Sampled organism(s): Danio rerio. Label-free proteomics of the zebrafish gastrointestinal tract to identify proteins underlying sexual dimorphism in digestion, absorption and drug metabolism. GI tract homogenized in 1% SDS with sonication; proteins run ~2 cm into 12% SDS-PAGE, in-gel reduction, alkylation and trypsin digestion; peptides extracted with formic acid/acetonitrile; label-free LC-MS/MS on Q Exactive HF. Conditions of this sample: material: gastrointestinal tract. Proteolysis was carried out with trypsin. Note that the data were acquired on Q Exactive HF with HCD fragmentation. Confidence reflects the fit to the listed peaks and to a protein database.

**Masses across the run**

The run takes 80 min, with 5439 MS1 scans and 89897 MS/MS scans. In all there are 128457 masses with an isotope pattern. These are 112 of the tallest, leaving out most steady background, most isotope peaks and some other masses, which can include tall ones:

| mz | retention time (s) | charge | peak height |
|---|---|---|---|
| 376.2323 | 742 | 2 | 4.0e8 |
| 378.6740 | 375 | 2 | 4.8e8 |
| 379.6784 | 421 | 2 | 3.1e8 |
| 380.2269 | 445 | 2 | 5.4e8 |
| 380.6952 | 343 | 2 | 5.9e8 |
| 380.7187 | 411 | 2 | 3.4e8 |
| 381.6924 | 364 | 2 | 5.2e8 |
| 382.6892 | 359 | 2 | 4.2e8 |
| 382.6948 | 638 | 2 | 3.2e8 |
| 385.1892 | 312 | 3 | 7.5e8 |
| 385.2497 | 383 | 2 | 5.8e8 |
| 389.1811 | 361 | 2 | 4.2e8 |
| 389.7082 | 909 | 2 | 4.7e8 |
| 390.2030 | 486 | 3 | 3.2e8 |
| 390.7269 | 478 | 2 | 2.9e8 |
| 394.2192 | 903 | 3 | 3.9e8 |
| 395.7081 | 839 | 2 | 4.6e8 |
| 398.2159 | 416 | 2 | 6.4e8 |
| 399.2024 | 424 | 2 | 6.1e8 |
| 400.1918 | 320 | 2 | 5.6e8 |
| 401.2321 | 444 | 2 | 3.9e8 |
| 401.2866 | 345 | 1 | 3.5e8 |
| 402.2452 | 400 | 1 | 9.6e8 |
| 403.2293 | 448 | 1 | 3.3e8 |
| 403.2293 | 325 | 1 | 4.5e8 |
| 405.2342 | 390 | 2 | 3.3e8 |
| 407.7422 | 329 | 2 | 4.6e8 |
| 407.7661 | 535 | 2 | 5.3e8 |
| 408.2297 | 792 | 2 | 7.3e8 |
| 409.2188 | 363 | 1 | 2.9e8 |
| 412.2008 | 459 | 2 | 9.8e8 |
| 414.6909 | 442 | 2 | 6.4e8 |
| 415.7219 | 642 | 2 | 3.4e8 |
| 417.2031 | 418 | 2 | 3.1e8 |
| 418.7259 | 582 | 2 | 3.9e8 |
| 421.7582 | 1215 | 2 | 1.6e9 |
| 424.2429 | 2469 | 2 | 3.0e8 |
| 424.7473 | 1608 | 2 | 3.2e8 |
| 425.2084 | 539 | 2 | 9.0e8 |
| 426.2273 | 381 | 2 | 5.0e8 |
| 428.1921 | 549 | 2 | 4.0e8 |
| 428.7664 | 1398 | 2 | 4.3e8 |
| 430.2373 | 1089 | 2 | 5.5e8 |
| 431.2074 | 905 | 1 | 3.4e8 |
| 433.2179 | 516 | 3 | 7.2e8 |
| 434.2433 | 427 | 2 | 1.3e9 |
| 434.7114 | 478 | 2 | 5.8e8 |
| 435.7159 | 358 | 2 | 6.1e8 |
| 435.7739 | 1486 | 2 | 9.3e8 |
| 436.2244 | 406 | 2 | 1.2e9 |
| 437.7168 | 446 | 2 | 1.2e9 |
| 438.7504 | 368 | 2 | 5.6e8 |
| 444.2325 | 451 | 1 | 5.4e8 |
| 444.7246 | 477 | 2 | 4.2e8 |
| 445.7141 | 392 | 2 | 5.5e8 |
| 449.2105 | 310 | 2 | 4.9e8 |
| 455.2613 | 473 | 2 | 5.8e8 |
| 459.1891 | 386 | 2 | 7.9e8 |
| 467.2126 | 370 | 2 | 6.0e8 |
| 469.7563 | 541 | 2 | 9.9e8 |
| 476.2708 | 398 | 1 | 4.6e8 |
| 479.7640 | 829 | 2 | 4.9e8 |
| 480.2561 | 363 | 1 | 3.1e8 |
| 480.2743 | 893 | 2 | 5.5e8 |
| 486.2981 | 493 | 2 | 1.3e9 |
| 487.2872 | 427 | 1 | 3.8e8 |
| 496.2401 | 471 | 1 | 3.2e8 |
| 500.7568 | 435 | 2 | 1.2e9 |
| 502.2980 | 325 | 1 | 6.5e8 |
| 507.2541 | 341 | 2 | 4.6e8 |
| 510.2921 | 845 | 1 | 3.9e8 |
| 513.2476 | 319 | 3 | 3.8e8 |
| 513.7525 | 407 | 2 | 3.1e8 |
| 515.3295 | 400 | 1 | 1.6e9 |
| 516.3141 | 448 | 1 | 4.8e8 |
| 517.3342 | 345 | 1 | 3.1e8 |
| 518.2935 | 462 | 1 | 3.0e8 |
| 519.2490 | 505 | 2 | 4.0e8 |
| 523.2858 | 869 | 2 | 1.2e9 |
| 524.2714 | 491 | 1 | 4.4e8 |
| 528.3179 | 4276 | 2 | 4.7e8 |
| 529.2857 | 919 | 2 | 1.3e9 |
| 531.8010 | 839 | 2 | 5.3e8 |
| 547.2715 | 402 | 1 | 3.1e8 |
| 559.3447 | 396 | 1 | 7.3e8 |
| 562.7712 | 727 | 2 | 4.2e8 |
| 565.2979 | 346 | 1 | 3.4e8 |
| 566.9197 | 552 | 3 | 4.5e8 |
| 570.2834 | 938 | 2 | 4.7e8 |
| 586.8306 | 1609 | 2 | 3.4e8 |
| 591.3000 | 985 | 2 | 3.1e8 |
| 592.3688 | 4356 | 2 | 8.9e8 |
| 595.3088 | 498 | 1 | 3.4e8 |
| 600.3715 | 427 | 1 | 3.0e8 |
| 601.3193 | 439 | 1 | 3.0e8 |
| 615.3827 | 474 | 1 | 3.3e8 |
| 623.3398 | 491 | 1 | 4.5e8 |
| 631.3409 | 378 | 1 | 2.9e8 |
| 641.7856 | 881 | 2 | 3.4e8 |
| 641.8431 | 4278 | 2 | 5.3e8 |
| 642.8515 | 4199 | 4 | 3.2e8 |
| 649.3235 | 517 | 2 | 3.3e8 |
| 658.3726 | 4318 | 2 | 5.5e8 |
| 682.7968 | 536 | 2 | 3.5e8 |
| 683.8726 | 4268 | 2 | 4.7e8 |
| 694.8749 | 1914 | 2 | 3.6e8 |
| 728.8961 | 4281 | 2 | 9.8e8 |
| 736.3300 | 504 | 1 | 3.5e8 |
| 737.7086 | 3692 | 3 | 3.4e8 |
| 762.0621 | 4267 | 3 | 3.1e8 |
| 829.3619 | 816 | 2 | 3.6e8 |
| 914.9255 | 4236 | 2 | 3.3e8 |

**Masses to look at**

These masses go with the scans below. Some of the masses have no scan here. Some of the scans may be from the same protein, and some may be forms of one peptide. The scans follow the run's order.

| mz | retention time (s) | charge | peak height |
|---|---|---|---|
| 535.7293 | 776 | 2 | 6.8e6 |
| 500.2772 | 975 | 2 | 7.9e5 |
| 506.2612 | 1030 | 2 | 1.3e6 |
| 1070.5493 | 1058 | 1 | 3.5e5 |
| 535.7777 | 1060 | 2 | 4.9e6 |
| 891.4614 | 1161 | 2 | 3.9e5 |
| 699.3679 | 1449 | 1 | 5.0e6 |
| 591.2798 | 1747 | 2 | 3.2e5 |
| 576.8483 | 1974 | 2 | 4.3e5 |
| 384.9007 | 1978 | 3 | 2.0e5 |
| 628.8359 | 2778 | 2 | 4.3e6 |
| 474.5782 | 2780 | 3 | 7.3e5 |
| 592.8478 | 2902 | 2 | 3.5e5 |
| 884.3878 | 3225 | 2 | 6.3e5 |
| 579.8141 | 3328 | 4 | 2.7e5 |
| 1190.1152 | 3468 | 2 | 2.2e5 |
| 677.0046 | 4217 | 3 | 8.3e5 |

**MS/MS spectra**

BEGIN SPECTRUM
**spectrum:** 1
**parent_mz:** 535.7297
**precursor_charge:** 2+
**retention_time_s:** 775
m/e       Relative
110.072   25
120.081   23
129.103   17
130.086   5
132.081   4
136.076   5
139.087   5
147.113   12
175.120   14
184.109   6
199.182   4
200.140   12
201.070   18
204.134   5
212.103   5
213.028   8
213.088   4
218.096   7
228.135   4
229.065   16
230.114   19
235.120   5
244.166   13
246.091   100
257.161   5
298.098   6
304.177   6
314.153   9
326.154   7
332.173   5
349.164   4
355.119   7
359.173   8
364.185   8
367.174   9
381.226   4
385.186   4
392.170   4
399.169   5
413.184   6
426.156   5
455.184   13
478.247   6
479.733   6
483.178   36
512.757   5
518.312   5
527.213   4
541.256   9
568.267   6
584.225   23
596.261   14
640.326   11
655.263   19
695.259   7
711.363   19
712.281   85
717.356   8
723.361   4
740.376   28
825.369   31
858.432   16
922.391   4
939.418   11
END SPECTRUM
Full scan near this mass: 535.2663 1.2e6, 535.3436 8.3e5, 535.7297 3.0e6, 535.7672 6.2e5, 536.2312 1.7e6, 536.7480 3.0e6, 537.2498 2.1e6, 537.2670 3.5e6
Leading candidate: MNIGAGC(cam)HPN
Probability correct: 0.99
Close rivals: nothing close
From: Filamin-A isoform X1 (flna, A0A8M3AYA1)
Fragment annotation:
b2	246.091
y7	712.281
y8	825.369
imm H	110.072
y5	584.225
y2	230.114
y6	655.263
b2-17	229.065
internal-NI-28	200.140
y9	939.418
y3	367.174
b3	359.173
internal-GC(cam)H	355.119
y7-17	695.259
a2	218.096
y8(2+)	413.184
internal-C(cam)H	298.098
b4-17	399.169
internal-AGC(cam)H	426.156
y2-18	212.103
internal-HP	235.120
internal-NI	228.135
y9-17	922.391
y2-17	213.088
y4	527.213
y3-18	349.164

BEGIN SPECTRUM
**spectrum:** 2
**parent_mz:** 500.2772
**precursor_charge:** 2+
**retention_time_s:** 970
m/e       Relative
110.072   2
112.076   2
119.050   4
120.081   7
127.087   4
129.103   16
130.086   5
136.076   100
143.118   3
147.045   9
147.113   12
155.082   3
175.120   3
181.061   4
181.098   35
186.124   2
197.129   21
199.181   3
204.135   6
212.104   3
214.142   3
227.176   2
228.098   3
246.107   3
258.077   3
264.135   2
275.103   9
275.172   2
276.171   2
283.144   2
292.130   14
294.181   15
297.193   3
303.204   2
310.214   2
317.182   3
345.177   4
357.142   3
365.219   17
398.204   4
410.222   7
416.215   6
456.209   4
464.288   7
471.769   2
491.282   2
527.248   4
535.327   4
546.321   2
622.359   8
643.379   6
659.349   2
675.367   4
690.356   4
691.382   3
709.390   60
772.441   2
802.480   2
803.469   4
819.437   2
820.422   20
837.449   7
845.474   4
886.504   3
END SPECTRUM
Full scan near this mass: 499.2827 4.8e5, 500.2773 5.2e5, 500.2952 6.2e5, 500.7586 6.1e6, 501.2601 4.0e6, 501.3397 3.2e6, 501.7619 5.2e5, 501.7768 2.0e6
Leading candidate: GPGLESGVVGK
Probability correct: 0.90
Close rivals: nothing close
From: Filamin-A isoform X1 (flna, A0A8M3AYA1)
Fragment annotation:
y1-18	129.103
y1	147.113
y2	204.135
y1-17	130.086
y9	845.474
y7	675.367
a2	127.087
b3	212.104
b2	155.082
y6	546.321
y2-18	186.124
y3	303.204
y10(2+)	471.769

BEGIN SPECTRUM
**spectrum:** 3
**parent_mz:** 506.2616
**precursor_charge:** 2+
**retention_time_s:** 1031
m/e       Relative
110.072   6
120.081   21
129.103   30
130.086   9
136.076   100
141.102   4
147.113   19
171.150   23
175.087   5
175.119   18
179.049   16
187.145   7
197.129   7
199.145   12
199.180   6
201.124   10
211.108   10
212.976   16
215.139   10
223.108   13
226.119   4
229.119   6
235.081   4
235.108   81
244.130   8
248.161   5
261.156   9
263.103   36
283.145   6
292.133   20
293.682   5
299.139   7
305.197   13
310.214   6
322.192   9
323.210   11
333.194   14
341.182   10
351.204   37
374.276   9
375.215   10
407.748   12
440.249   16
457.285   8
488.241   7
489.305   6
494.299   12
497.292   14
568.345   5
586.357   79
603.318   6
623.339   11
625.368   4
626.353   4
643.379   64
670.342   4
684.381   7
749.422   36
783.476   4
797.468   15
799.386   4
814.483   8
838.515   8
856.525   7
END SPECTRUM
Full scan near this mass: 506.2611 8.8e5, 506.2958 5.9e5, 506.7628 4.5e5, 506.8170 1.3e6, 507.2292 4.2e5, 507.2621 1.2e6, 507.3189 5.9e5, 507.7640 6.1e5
Leading candidate: DFYPDKVK
Probability correct: 0.99
Close rivals: nothing close
From: Filamin-A isoform X1 (flna, A0A8M3AYA1)
Fragment annotation:
imm Y	136.076
a2	235.108
y5	586.357
y6	749.422
b2	263.103
y1-18	129.103
imm F	120.081
y1	147.113
internal-PDKV	440.249
y6(2+)	375.215
internal-PDK	341.182
y1-17	130.086
y3	374.276
internal-DK	244.130
y4	489.305
y5-18	568.345
y5(2+)	293.682

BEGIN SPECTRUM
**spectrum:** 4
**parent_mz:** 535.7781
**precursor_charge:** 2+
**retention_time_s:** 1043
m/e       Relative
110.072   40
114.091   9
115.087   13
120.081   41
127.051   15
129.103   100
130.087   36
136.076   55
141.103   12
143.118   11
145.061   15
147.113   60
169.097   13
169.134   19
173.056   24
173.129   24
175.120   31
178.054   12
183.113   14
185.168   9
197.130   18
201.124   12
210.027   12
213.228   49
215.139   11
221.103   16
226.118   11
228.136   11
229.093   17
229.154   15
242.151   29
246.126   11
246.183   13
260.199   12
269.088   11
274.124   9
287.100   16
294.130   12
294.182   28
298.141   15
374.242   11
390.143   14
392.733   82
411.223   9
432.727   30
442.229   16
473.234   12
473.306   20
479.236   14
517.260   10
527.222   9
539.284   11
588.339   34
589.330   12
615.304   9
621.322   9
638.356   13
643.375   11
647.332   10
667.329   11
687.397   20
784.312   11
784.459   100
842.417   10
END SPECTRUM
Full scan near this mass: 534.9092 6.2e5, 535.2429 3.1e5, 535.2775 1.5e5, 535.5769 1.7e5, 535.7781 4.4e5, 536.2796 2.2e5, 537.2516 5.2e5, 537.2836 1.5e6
Leading candidate: DGNPVDVQVK
Probability correct: 0.99
Close rivals: nothing close
From: Filamin-A isoform X1 (flna, A0A8M3AYA1)
Fragment annotation:
y1-18	129.103
y7	784.459
y7(2+)	392.733
y1	147.113
y1-17	130.087
y5	588.339
b2	173.056
y4	473.306
y6	687.397
internal-VDVQ	442.229
b3	287.100
y2-17	229.154
a2	145.061
internal-PVDVQV	638.356
y2	246.183
b3-18	269.088
y3	374.242
internal-PVDVQ	539.284
internal-PVDV	411.223

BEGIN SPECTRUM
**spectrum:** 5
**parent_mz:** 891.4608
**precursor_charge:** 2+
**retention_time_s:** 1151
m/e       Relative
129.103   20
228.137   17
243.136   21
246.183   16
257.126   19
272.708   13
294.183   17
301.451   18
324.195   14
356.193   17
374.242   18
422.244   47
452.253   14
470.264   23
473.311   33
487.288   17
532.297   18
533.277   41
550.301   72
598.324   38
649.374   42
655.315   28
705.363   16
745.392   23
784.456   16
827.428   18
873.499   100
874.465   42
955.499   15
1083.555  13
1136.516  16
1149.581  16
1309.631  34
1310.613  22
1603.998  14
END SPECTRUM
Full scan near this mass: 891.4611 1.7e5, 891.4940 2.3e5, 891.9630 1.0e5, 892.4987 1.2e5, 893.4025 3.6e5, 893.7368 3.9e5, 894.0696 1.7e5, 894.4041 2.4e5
Relative to scan 4, this peptide measures about 711.37 Da heavier. The peaks in common include scan 4's y2, y3, y4 and y7.
Leading candidate: IQAQDRDGNPVDVQVK
Probability correct: 0.75
Close rivals: nothing close
From: Filamin-A isoform X1 (flna, A0A8M3AYA1), if the peptide is right
Fragment annotation:
b12	1309.631
y4	473.311
b12(2+)	655.315
y1-18	129.103
y3	374.242
y7	784.456
y2	246.183

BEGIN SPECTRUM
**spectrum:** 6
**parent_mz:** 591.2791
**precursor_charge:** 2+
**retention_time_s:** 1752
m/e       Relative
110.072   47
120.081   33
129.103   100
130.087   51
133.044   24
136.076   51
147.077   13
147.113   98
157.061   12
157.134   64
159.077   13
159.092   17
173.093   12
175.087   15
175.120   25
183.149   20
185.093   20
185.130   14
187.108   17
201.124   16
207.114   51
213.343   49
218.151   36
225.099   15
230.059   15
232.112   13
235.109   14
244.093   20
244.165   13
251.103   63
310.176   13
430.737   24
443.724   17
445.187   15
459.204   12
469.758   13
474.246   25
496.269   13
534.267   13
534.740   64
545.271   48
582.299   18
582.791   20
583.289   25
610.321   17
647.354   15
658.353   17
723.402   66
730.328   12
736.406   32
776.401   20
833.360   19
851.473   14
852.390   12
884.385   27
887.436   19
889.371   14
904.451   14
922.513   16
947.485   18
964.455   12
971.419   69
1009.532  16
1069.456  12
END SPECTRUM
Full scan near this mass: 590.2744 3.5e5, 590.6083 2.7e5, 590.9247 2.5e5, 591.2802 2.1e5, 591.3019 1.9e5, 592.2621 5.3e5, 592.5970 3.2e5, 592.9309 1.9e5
Leading candidate: LPSGEDYC(cam)LK
Probability correct: 0.90
Close rivals: nothing close
From: Protein SGT1 homolog (sugt1, Q5U3E4)
Fragment annotation:
y1-18	129.103
y1	147.113
y8	971.419
y9(2+)	534.740
y1-17	130.087
imm Y	136.076
y7	884.385
y4	583.289
imm C(cam)	133.044
a2	183.149

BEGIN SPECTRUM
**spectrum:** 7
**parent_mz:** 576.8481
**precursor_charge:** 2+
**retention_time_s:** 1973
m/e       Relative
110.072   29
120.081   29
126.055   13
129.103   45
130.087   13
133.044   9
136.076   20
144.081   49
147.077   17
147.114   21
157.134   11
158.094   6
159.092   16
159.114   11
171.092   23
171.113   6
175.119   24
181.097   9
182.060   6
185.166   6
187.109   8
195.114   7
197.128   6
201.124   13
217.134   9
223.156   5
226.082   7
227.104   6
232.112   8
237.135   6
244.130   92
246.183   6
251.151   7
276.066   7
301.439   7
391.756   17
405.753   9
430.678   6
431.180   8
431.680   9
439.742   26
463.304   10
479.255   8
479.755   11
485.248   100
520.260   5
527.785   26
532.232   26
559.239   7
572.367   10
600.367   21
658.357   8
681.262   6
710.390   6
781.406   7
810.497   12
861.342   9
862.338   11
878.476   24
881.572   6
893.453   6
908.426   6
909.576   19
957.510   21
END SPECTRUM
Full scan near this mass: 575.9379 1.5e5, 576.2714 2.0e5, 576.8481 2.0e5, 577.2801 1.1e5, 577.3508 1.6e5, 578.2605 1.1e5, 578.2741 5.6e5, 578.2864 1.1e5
Leading candidate: VHLLHPIVPQ
Probability correct: 0.98
Close rivals: nothing close
From: Protein SGT1 homolog (sugt1, Q5U3E4)
Fragment annotation:
y2	244.130
imm H	110.072
b5	600.367
b8	909.576
y1	147.077
b7	810.497
a5	572.367
b4	463.304
b7(2+)	405.753
y2-17	227.104
a8	881.572
b2	237.135

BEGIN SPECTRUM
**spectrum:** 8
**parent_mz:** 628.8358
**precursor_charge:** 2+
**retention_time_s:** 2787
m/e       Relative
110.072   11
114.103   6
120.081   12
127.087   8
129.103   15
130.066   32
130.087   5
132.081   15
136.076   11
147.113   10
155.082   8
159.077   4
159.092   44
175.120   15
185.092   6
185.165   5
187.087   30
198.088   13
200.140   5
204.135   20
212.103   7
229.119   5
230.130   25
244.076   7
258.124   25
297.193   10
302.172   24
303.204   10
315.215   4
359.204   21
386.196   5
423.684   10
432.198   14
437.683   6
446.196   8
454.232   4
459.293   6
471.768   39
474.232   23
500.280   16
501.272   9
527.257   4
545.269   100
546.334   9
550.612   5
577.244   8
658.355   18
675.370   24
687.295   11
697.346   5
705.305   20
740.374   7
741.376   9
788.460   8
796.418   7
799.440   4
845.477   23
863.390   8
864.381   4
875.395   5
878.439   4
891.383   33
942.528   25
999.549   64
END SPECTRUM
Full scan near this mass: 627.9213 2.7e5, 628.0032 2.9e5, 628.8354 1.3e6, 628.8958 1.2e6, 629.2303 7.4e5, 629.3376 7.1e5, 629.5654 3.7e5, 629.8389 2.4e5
Relative to scan 2, this peptide measures about 257.12 Da heavier. The peaks in common include that scan's y1, y2, y3, y7, y9 and y10(2+).
Leading candidate: AWGPGLESGVVGK
Probability correct: 0.99
Close rivals: nothing close
From: Filamin-A isoform X1 (flna, A0A8M3AYA1)
Fragment annotation:
y11	999.549
imm W	159.092
y10(2+)	471.768
y10	942.528
a2	230.130
b2	258.124
y7	675.370
y9	845.477
y2	204.135
y11(2+)	500.280
y1-18	129.103
y1	147.113
y3	303.204
y8	788.460
internal-GPG	212.103
y5	459.293
y1-17	130.087

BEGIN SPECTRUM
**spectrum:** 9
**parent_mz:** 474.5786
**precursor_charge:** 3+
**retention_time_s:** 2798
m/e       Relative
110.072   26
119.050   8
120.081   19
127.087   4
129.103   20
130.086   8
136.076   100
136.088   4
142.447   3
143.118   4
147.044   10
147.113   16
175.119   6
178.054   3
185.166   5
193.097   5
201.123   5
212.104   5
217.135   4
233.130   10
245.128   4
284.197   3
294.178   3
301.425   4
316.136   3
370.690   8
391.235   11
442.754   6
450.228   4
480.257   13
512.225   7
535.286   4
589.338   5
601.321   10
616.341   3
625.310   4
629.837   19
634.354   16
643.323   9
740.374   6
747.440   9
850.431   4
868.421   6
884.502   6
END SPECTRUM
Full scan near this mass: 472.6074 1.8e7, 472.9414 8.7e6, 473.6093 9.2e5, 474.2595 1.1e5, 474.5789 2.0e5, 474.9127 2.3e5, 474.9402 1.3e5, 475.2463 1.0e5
Leading candidate: YGGPYHIVGSPFK
Probability correct: 0.99
Close rivals: nothing close
From: Filamin-A isoform X1 (flna, A0A8M3AYA1)
Fragment annotation:
imm Y	136.076
imm H	110.072
y1-18	129.103
y12(2+)	629.837
imm F	120.081
y1	147.113
y6	634.354
y3	391.235
y11(2+)	601.321
y7	747.440
y1-17	130.086
y8	884.502
y8(2+)	442.754
a2	193.097
internal-GGP	212.104
internal-PF-28	217.135
internal-PF	245.128
y5	535.286
y6-18	616.341
y2	294.178

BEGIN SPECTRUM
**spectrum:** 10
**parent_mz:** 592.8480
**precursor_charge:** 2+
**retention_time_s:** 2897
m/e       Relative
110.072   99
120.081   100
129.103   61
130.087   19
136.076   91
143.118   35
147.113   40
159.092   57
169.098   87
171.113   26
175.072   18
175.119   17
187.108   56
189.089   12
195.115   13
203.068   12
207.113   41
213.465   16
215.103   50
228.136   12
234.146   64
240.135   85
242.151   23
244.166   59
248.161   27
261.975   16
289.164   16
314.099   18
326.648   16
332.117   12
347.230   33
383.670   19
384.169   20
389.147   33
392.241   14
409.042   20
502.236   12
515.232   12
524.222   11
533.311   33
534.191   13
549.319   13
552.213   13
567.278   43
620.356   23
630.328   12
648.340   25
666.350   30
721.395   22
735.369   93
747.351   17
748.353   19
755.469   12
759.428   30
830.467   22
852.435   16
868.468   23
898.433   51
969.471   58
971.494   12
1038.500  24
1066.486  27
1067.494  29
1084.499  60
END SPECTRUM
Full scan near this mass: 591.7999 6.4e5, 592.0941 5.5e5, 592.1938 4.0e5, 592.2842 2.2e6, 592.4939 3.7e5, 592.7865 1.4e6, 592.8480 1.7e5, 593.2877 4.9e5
Leading candidate: AVAIAPSLDLSK
Probability correct: 0.90
Close rivals: nothing close
From: Filamin-A isoform X1 (flna, A0A8M3AYA1)
Fragment annotation:
y2	234.146
y1-18	129.103
y1	147.113
a2	143.118
y3	347.230
y7	759.428
b2	171.113
b3	242.151
y8	830.467
y1-17	130.087

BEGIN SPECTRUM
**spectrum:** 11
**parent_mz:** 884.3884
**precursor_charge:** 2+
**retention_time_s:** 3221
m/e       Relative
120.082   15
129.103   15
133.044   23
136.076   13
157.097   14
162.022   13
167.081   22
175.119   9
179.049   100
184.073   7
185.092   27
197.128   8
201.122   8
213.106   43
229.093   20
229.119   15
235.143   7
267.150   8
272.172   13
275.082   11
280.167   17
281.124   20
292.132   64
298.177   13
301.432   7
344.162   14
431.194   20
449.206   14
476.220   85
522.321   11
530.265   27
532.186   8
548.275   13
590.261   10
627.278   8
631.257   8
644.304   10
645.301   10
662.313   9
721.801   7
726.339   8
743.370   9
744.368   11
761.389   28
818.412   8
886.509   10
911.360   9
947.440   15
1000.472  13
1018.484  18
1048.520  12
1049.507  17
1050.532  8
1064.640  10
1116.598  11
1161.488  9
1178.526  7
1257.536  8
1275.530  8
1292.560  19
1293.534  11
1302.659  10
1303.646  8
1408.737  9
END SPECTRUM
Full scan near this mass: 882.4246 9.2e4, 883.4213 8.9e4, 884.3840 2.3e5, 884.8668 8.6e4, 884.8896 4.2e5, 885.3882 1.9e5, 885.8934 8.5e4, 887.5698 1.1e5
Leading candidate: SPYTVNVGEAC(cam)NPSLC(cam)
Probability correct: 0.99
Close rivals: nothing close
From: Filamin-A isoform X1 (flna, A0A8M3AYA1)
Fragment annotation:
y1	179.049
y4	476.220
y2	292.132
b7	761.389
b5-18	530.265
b2	185.092
imm C(cam)	133.044
b2-18	167.081
b4-18	431.194
b12	1292.560
b10	1018.484
internal-PSL-18	280.167
b9	947.440
a2	157.097
b4	449.206
internal-PSL	298.177
imm Y	136.076
b10-18	1000.472
b5	548.275
internal-C(cam)N	275.082
b7-17	744.368
y5	590.261
b6-18	644.304
b7-18	743.370
b6	662.313
b11-17	1161.488
internal-TV	201.122
b12-17	1275.530
b8	818.412
b11	1178.526

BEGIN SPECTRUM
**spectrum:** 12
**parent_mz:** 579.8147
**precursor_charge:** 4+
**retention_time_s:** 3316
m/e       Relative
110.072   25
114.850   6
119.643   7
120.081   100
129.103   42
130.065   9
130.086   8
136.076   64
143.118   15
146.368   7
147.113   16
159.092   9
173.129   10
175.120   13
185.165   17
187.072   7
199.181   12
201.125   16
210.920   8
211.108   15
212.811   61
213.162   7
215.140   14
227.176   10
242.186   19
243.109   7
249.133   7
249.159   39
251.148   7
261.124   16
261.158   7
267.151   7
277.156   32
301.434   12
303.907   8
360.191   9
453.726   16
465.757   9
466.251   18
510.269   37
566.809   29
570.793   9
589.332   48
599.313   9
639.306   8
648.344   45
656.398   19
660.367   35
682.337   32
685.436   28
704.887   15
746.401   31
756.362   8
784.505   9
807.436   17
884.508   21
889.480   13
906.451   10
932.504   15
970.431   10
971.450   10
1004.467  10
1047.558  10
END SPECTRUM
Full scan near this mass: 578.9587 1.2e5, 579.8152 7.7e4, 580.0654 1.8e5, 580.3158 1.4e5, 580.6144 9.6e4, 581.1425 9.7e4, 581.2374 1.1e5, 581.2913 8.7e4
Leading candidate: KPTQEGQHIIYITFAGGQISK
Probability correct: 0.90
Close rivals: nothing close
From: Filamin-A isoform X1 (flna, A0A8M3AYA1)
Fragment annotation:
imm F	120.081
imm Y	136.076
y6	589.332
b11(2+)	648.344
y1-18	129.103
internal-IY-28	249.159
b9(2+)	510.269
y7	660.367
internal-IY	277.156
b13-18(2+)	746.401
b10(2+)	566.809
imm H	110.072
y8	807.436
y1	147.113
b8(2+)	453.726
internal-IS	201.125
b12(2+)	704.887
internal-IT	215.140
internal-II-28	199.181
b8	906.451
internal-IS-28	173.129
internal-II	227.176
y1-17	130.086
internal-GGQ	243.109
internal-EG	187.072

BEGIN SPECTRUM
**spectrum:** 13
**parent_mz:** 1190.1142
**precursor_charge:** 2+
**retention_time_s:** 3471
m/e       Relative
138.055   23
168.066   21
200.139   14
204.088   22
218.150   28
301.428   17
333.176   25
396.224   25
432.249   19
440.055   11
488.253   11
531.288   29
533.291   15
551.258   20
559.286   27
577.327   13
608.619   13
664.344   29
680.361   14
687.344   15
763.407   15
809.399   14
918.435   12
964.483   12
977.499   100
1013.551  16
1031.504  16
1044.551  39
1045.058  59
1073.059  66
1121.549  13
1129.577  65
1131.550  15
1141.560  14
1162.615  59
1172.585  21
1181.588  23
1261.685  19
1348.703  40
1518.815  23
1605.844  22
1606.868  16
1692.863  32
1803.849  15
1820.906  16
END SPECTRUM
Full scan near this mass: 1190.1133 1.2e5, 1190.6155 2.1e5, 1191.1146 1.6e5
Leading candidate: AYGPGLQSSGLSVGKPAEFTVDAK
Probability correct: 0.99
Close rivals: nothing close
From: Filamin-A isoform X1 (flna, A0A8M3AYA1)
Fragment annotation:
y9	977.499
y22(2+)	1073.059
y21(2+) M+1	1045.058
y11	1162.615
y13	1348.703
y21(2+)	1044.551
y17	1692.863
a6	531.288
y2	218.150
b6	559.286
y3	333.176
internal-PGLQ	396.224
y15	1518.815
prec-17(2+)	1181.588
y16	1605.844
y12	1261.685
y4	432.249
b11	1031.504
y18	1820.906
y5	533.291
b7	687.344
y6	680.361
y7	809.399
y2-18	200.139
b10	918.435

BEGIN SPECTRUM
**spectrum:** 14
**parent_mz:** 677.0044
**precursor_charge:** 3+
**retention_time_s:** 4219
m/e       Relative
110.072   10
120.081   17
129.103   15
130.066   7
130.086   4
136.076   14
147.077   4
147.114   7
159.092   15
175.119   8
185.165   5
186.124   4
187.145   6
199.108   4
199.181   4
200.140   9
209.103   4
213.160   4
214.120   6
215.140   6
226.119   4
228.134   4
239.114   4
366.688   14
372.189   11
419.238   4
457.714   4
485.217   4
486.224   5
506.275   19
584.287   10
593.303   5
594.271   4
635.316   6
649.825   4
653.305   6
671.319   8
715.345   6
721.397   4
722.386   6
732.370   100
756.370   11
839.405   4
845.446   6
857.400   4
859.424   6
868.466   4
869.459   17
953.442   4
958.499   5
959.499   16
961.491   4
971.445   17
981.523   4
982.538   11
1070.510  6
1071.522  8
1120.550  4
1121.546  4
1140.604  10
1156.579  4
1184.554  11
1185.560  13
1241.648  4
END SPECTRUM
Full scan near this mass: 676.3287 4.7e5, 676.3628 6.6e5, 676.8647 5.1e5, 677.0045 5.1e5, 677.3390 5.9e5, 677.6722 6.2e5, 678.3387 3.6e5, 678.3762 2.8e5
Leading candidate: HTVM(ox)VSWGGVNIPESPFR
Probability correct: 0.99
Close rivals: nothing close
From: Filamin-A isoform X1 (flna, A0A8M3AYA1)
Fragment annotation:
y6	732.370
y4	506.275
imm F	120.081
b9	971.445
y8	959.499
imm W	159.092
y6(2+)	366.688
b11 M+1	1185.560
b11	1184.554
b5	584.287
imm H	110.072
internal-NI-28	200.140
b6	671.319
b10 M+1	1071.522
y1	175.119
b10	1070.510
internal-VN	214.120
y7	845.446
y5	635.316
b6-18	653.305
y6-17	715.345
b9(2+)	486.224
b7	857.400
y3	419.238
b11-64 M+1	1121.546
b4	485.217
b2	239.114
b11-64	1120.550
internal-NI	228.134
internal-VN-28	186.124
b8(2+)	457.714
Probably mixed in: ITGTLLYSMVTR, charge 2, m/z 677.87; its peaks: b2 215.140, y6 756.370, y7 869.459, y8 982.538, y10 1140.604

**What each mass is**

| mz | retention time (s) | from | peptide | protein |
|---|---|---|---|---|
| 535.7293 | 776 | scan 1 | MNIGAGC(cam)HPN | flna |
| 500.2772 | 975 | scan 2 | GPGLESGVVGK | flna |
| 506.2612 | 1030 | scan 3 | DFYPDKVK | flna |
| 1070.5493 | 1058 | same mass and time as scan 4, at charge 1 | DGNPVDVQVK | flna |
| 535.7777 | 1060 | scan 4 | DGNPVDVQVK | flna |
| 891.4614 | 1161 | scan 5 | IQAQDRDGNPVDVQVK (uncertain) | flna, if the peptide is right |
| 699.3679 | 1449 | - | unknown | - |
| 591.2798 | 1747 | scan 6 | LPSGEDYC(cam)LK | sugt1 |
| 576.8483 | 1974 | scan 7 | VHLLHPIVPQ | sugt1 |
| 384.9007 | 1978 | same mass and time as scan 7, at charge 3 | VHLLHPIVPQ | sugt1 |
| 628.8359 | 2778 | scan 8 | AWGPGLESGVVGK | flna |
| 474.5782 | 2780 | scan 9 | YGGPYHIVGSPFK | flna |
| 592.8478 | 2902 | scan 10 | AVAIAPSLDLSK | flna |
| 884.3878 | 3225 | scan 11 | SPYTVNVGEAC(cam)NPSLC(cam) | flna |
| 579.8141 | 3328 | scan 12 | KPTQEGQHIIYITFAGGQISK | flna |
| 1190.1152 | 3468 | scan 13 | AYGPGLQSSGLSVGKPAEFTVDAK | flna |
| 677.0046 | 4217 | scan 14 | HTVM(ox)VSWGGVNIPESPFR | flna |

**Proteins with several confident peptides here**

- Scans 1, 2, 3, 4, 8, 9, 10, 11, 12, 13 and 14: 11 peptides of Filamin-A isoform X1 (flna, A0A8M3AYA1). These scans cover residues 449-485, 584-596, 673-704, 719-728, 747-774, 966-977 and 2407-2419 of its 2552 residues. Scan 5 may belong here too.
- Scans 6 and 7: 2 peptides of Protein SGT1 homolog (sugt1, Q5U3E4). These scans cover residues 172-191 of its 322 residues.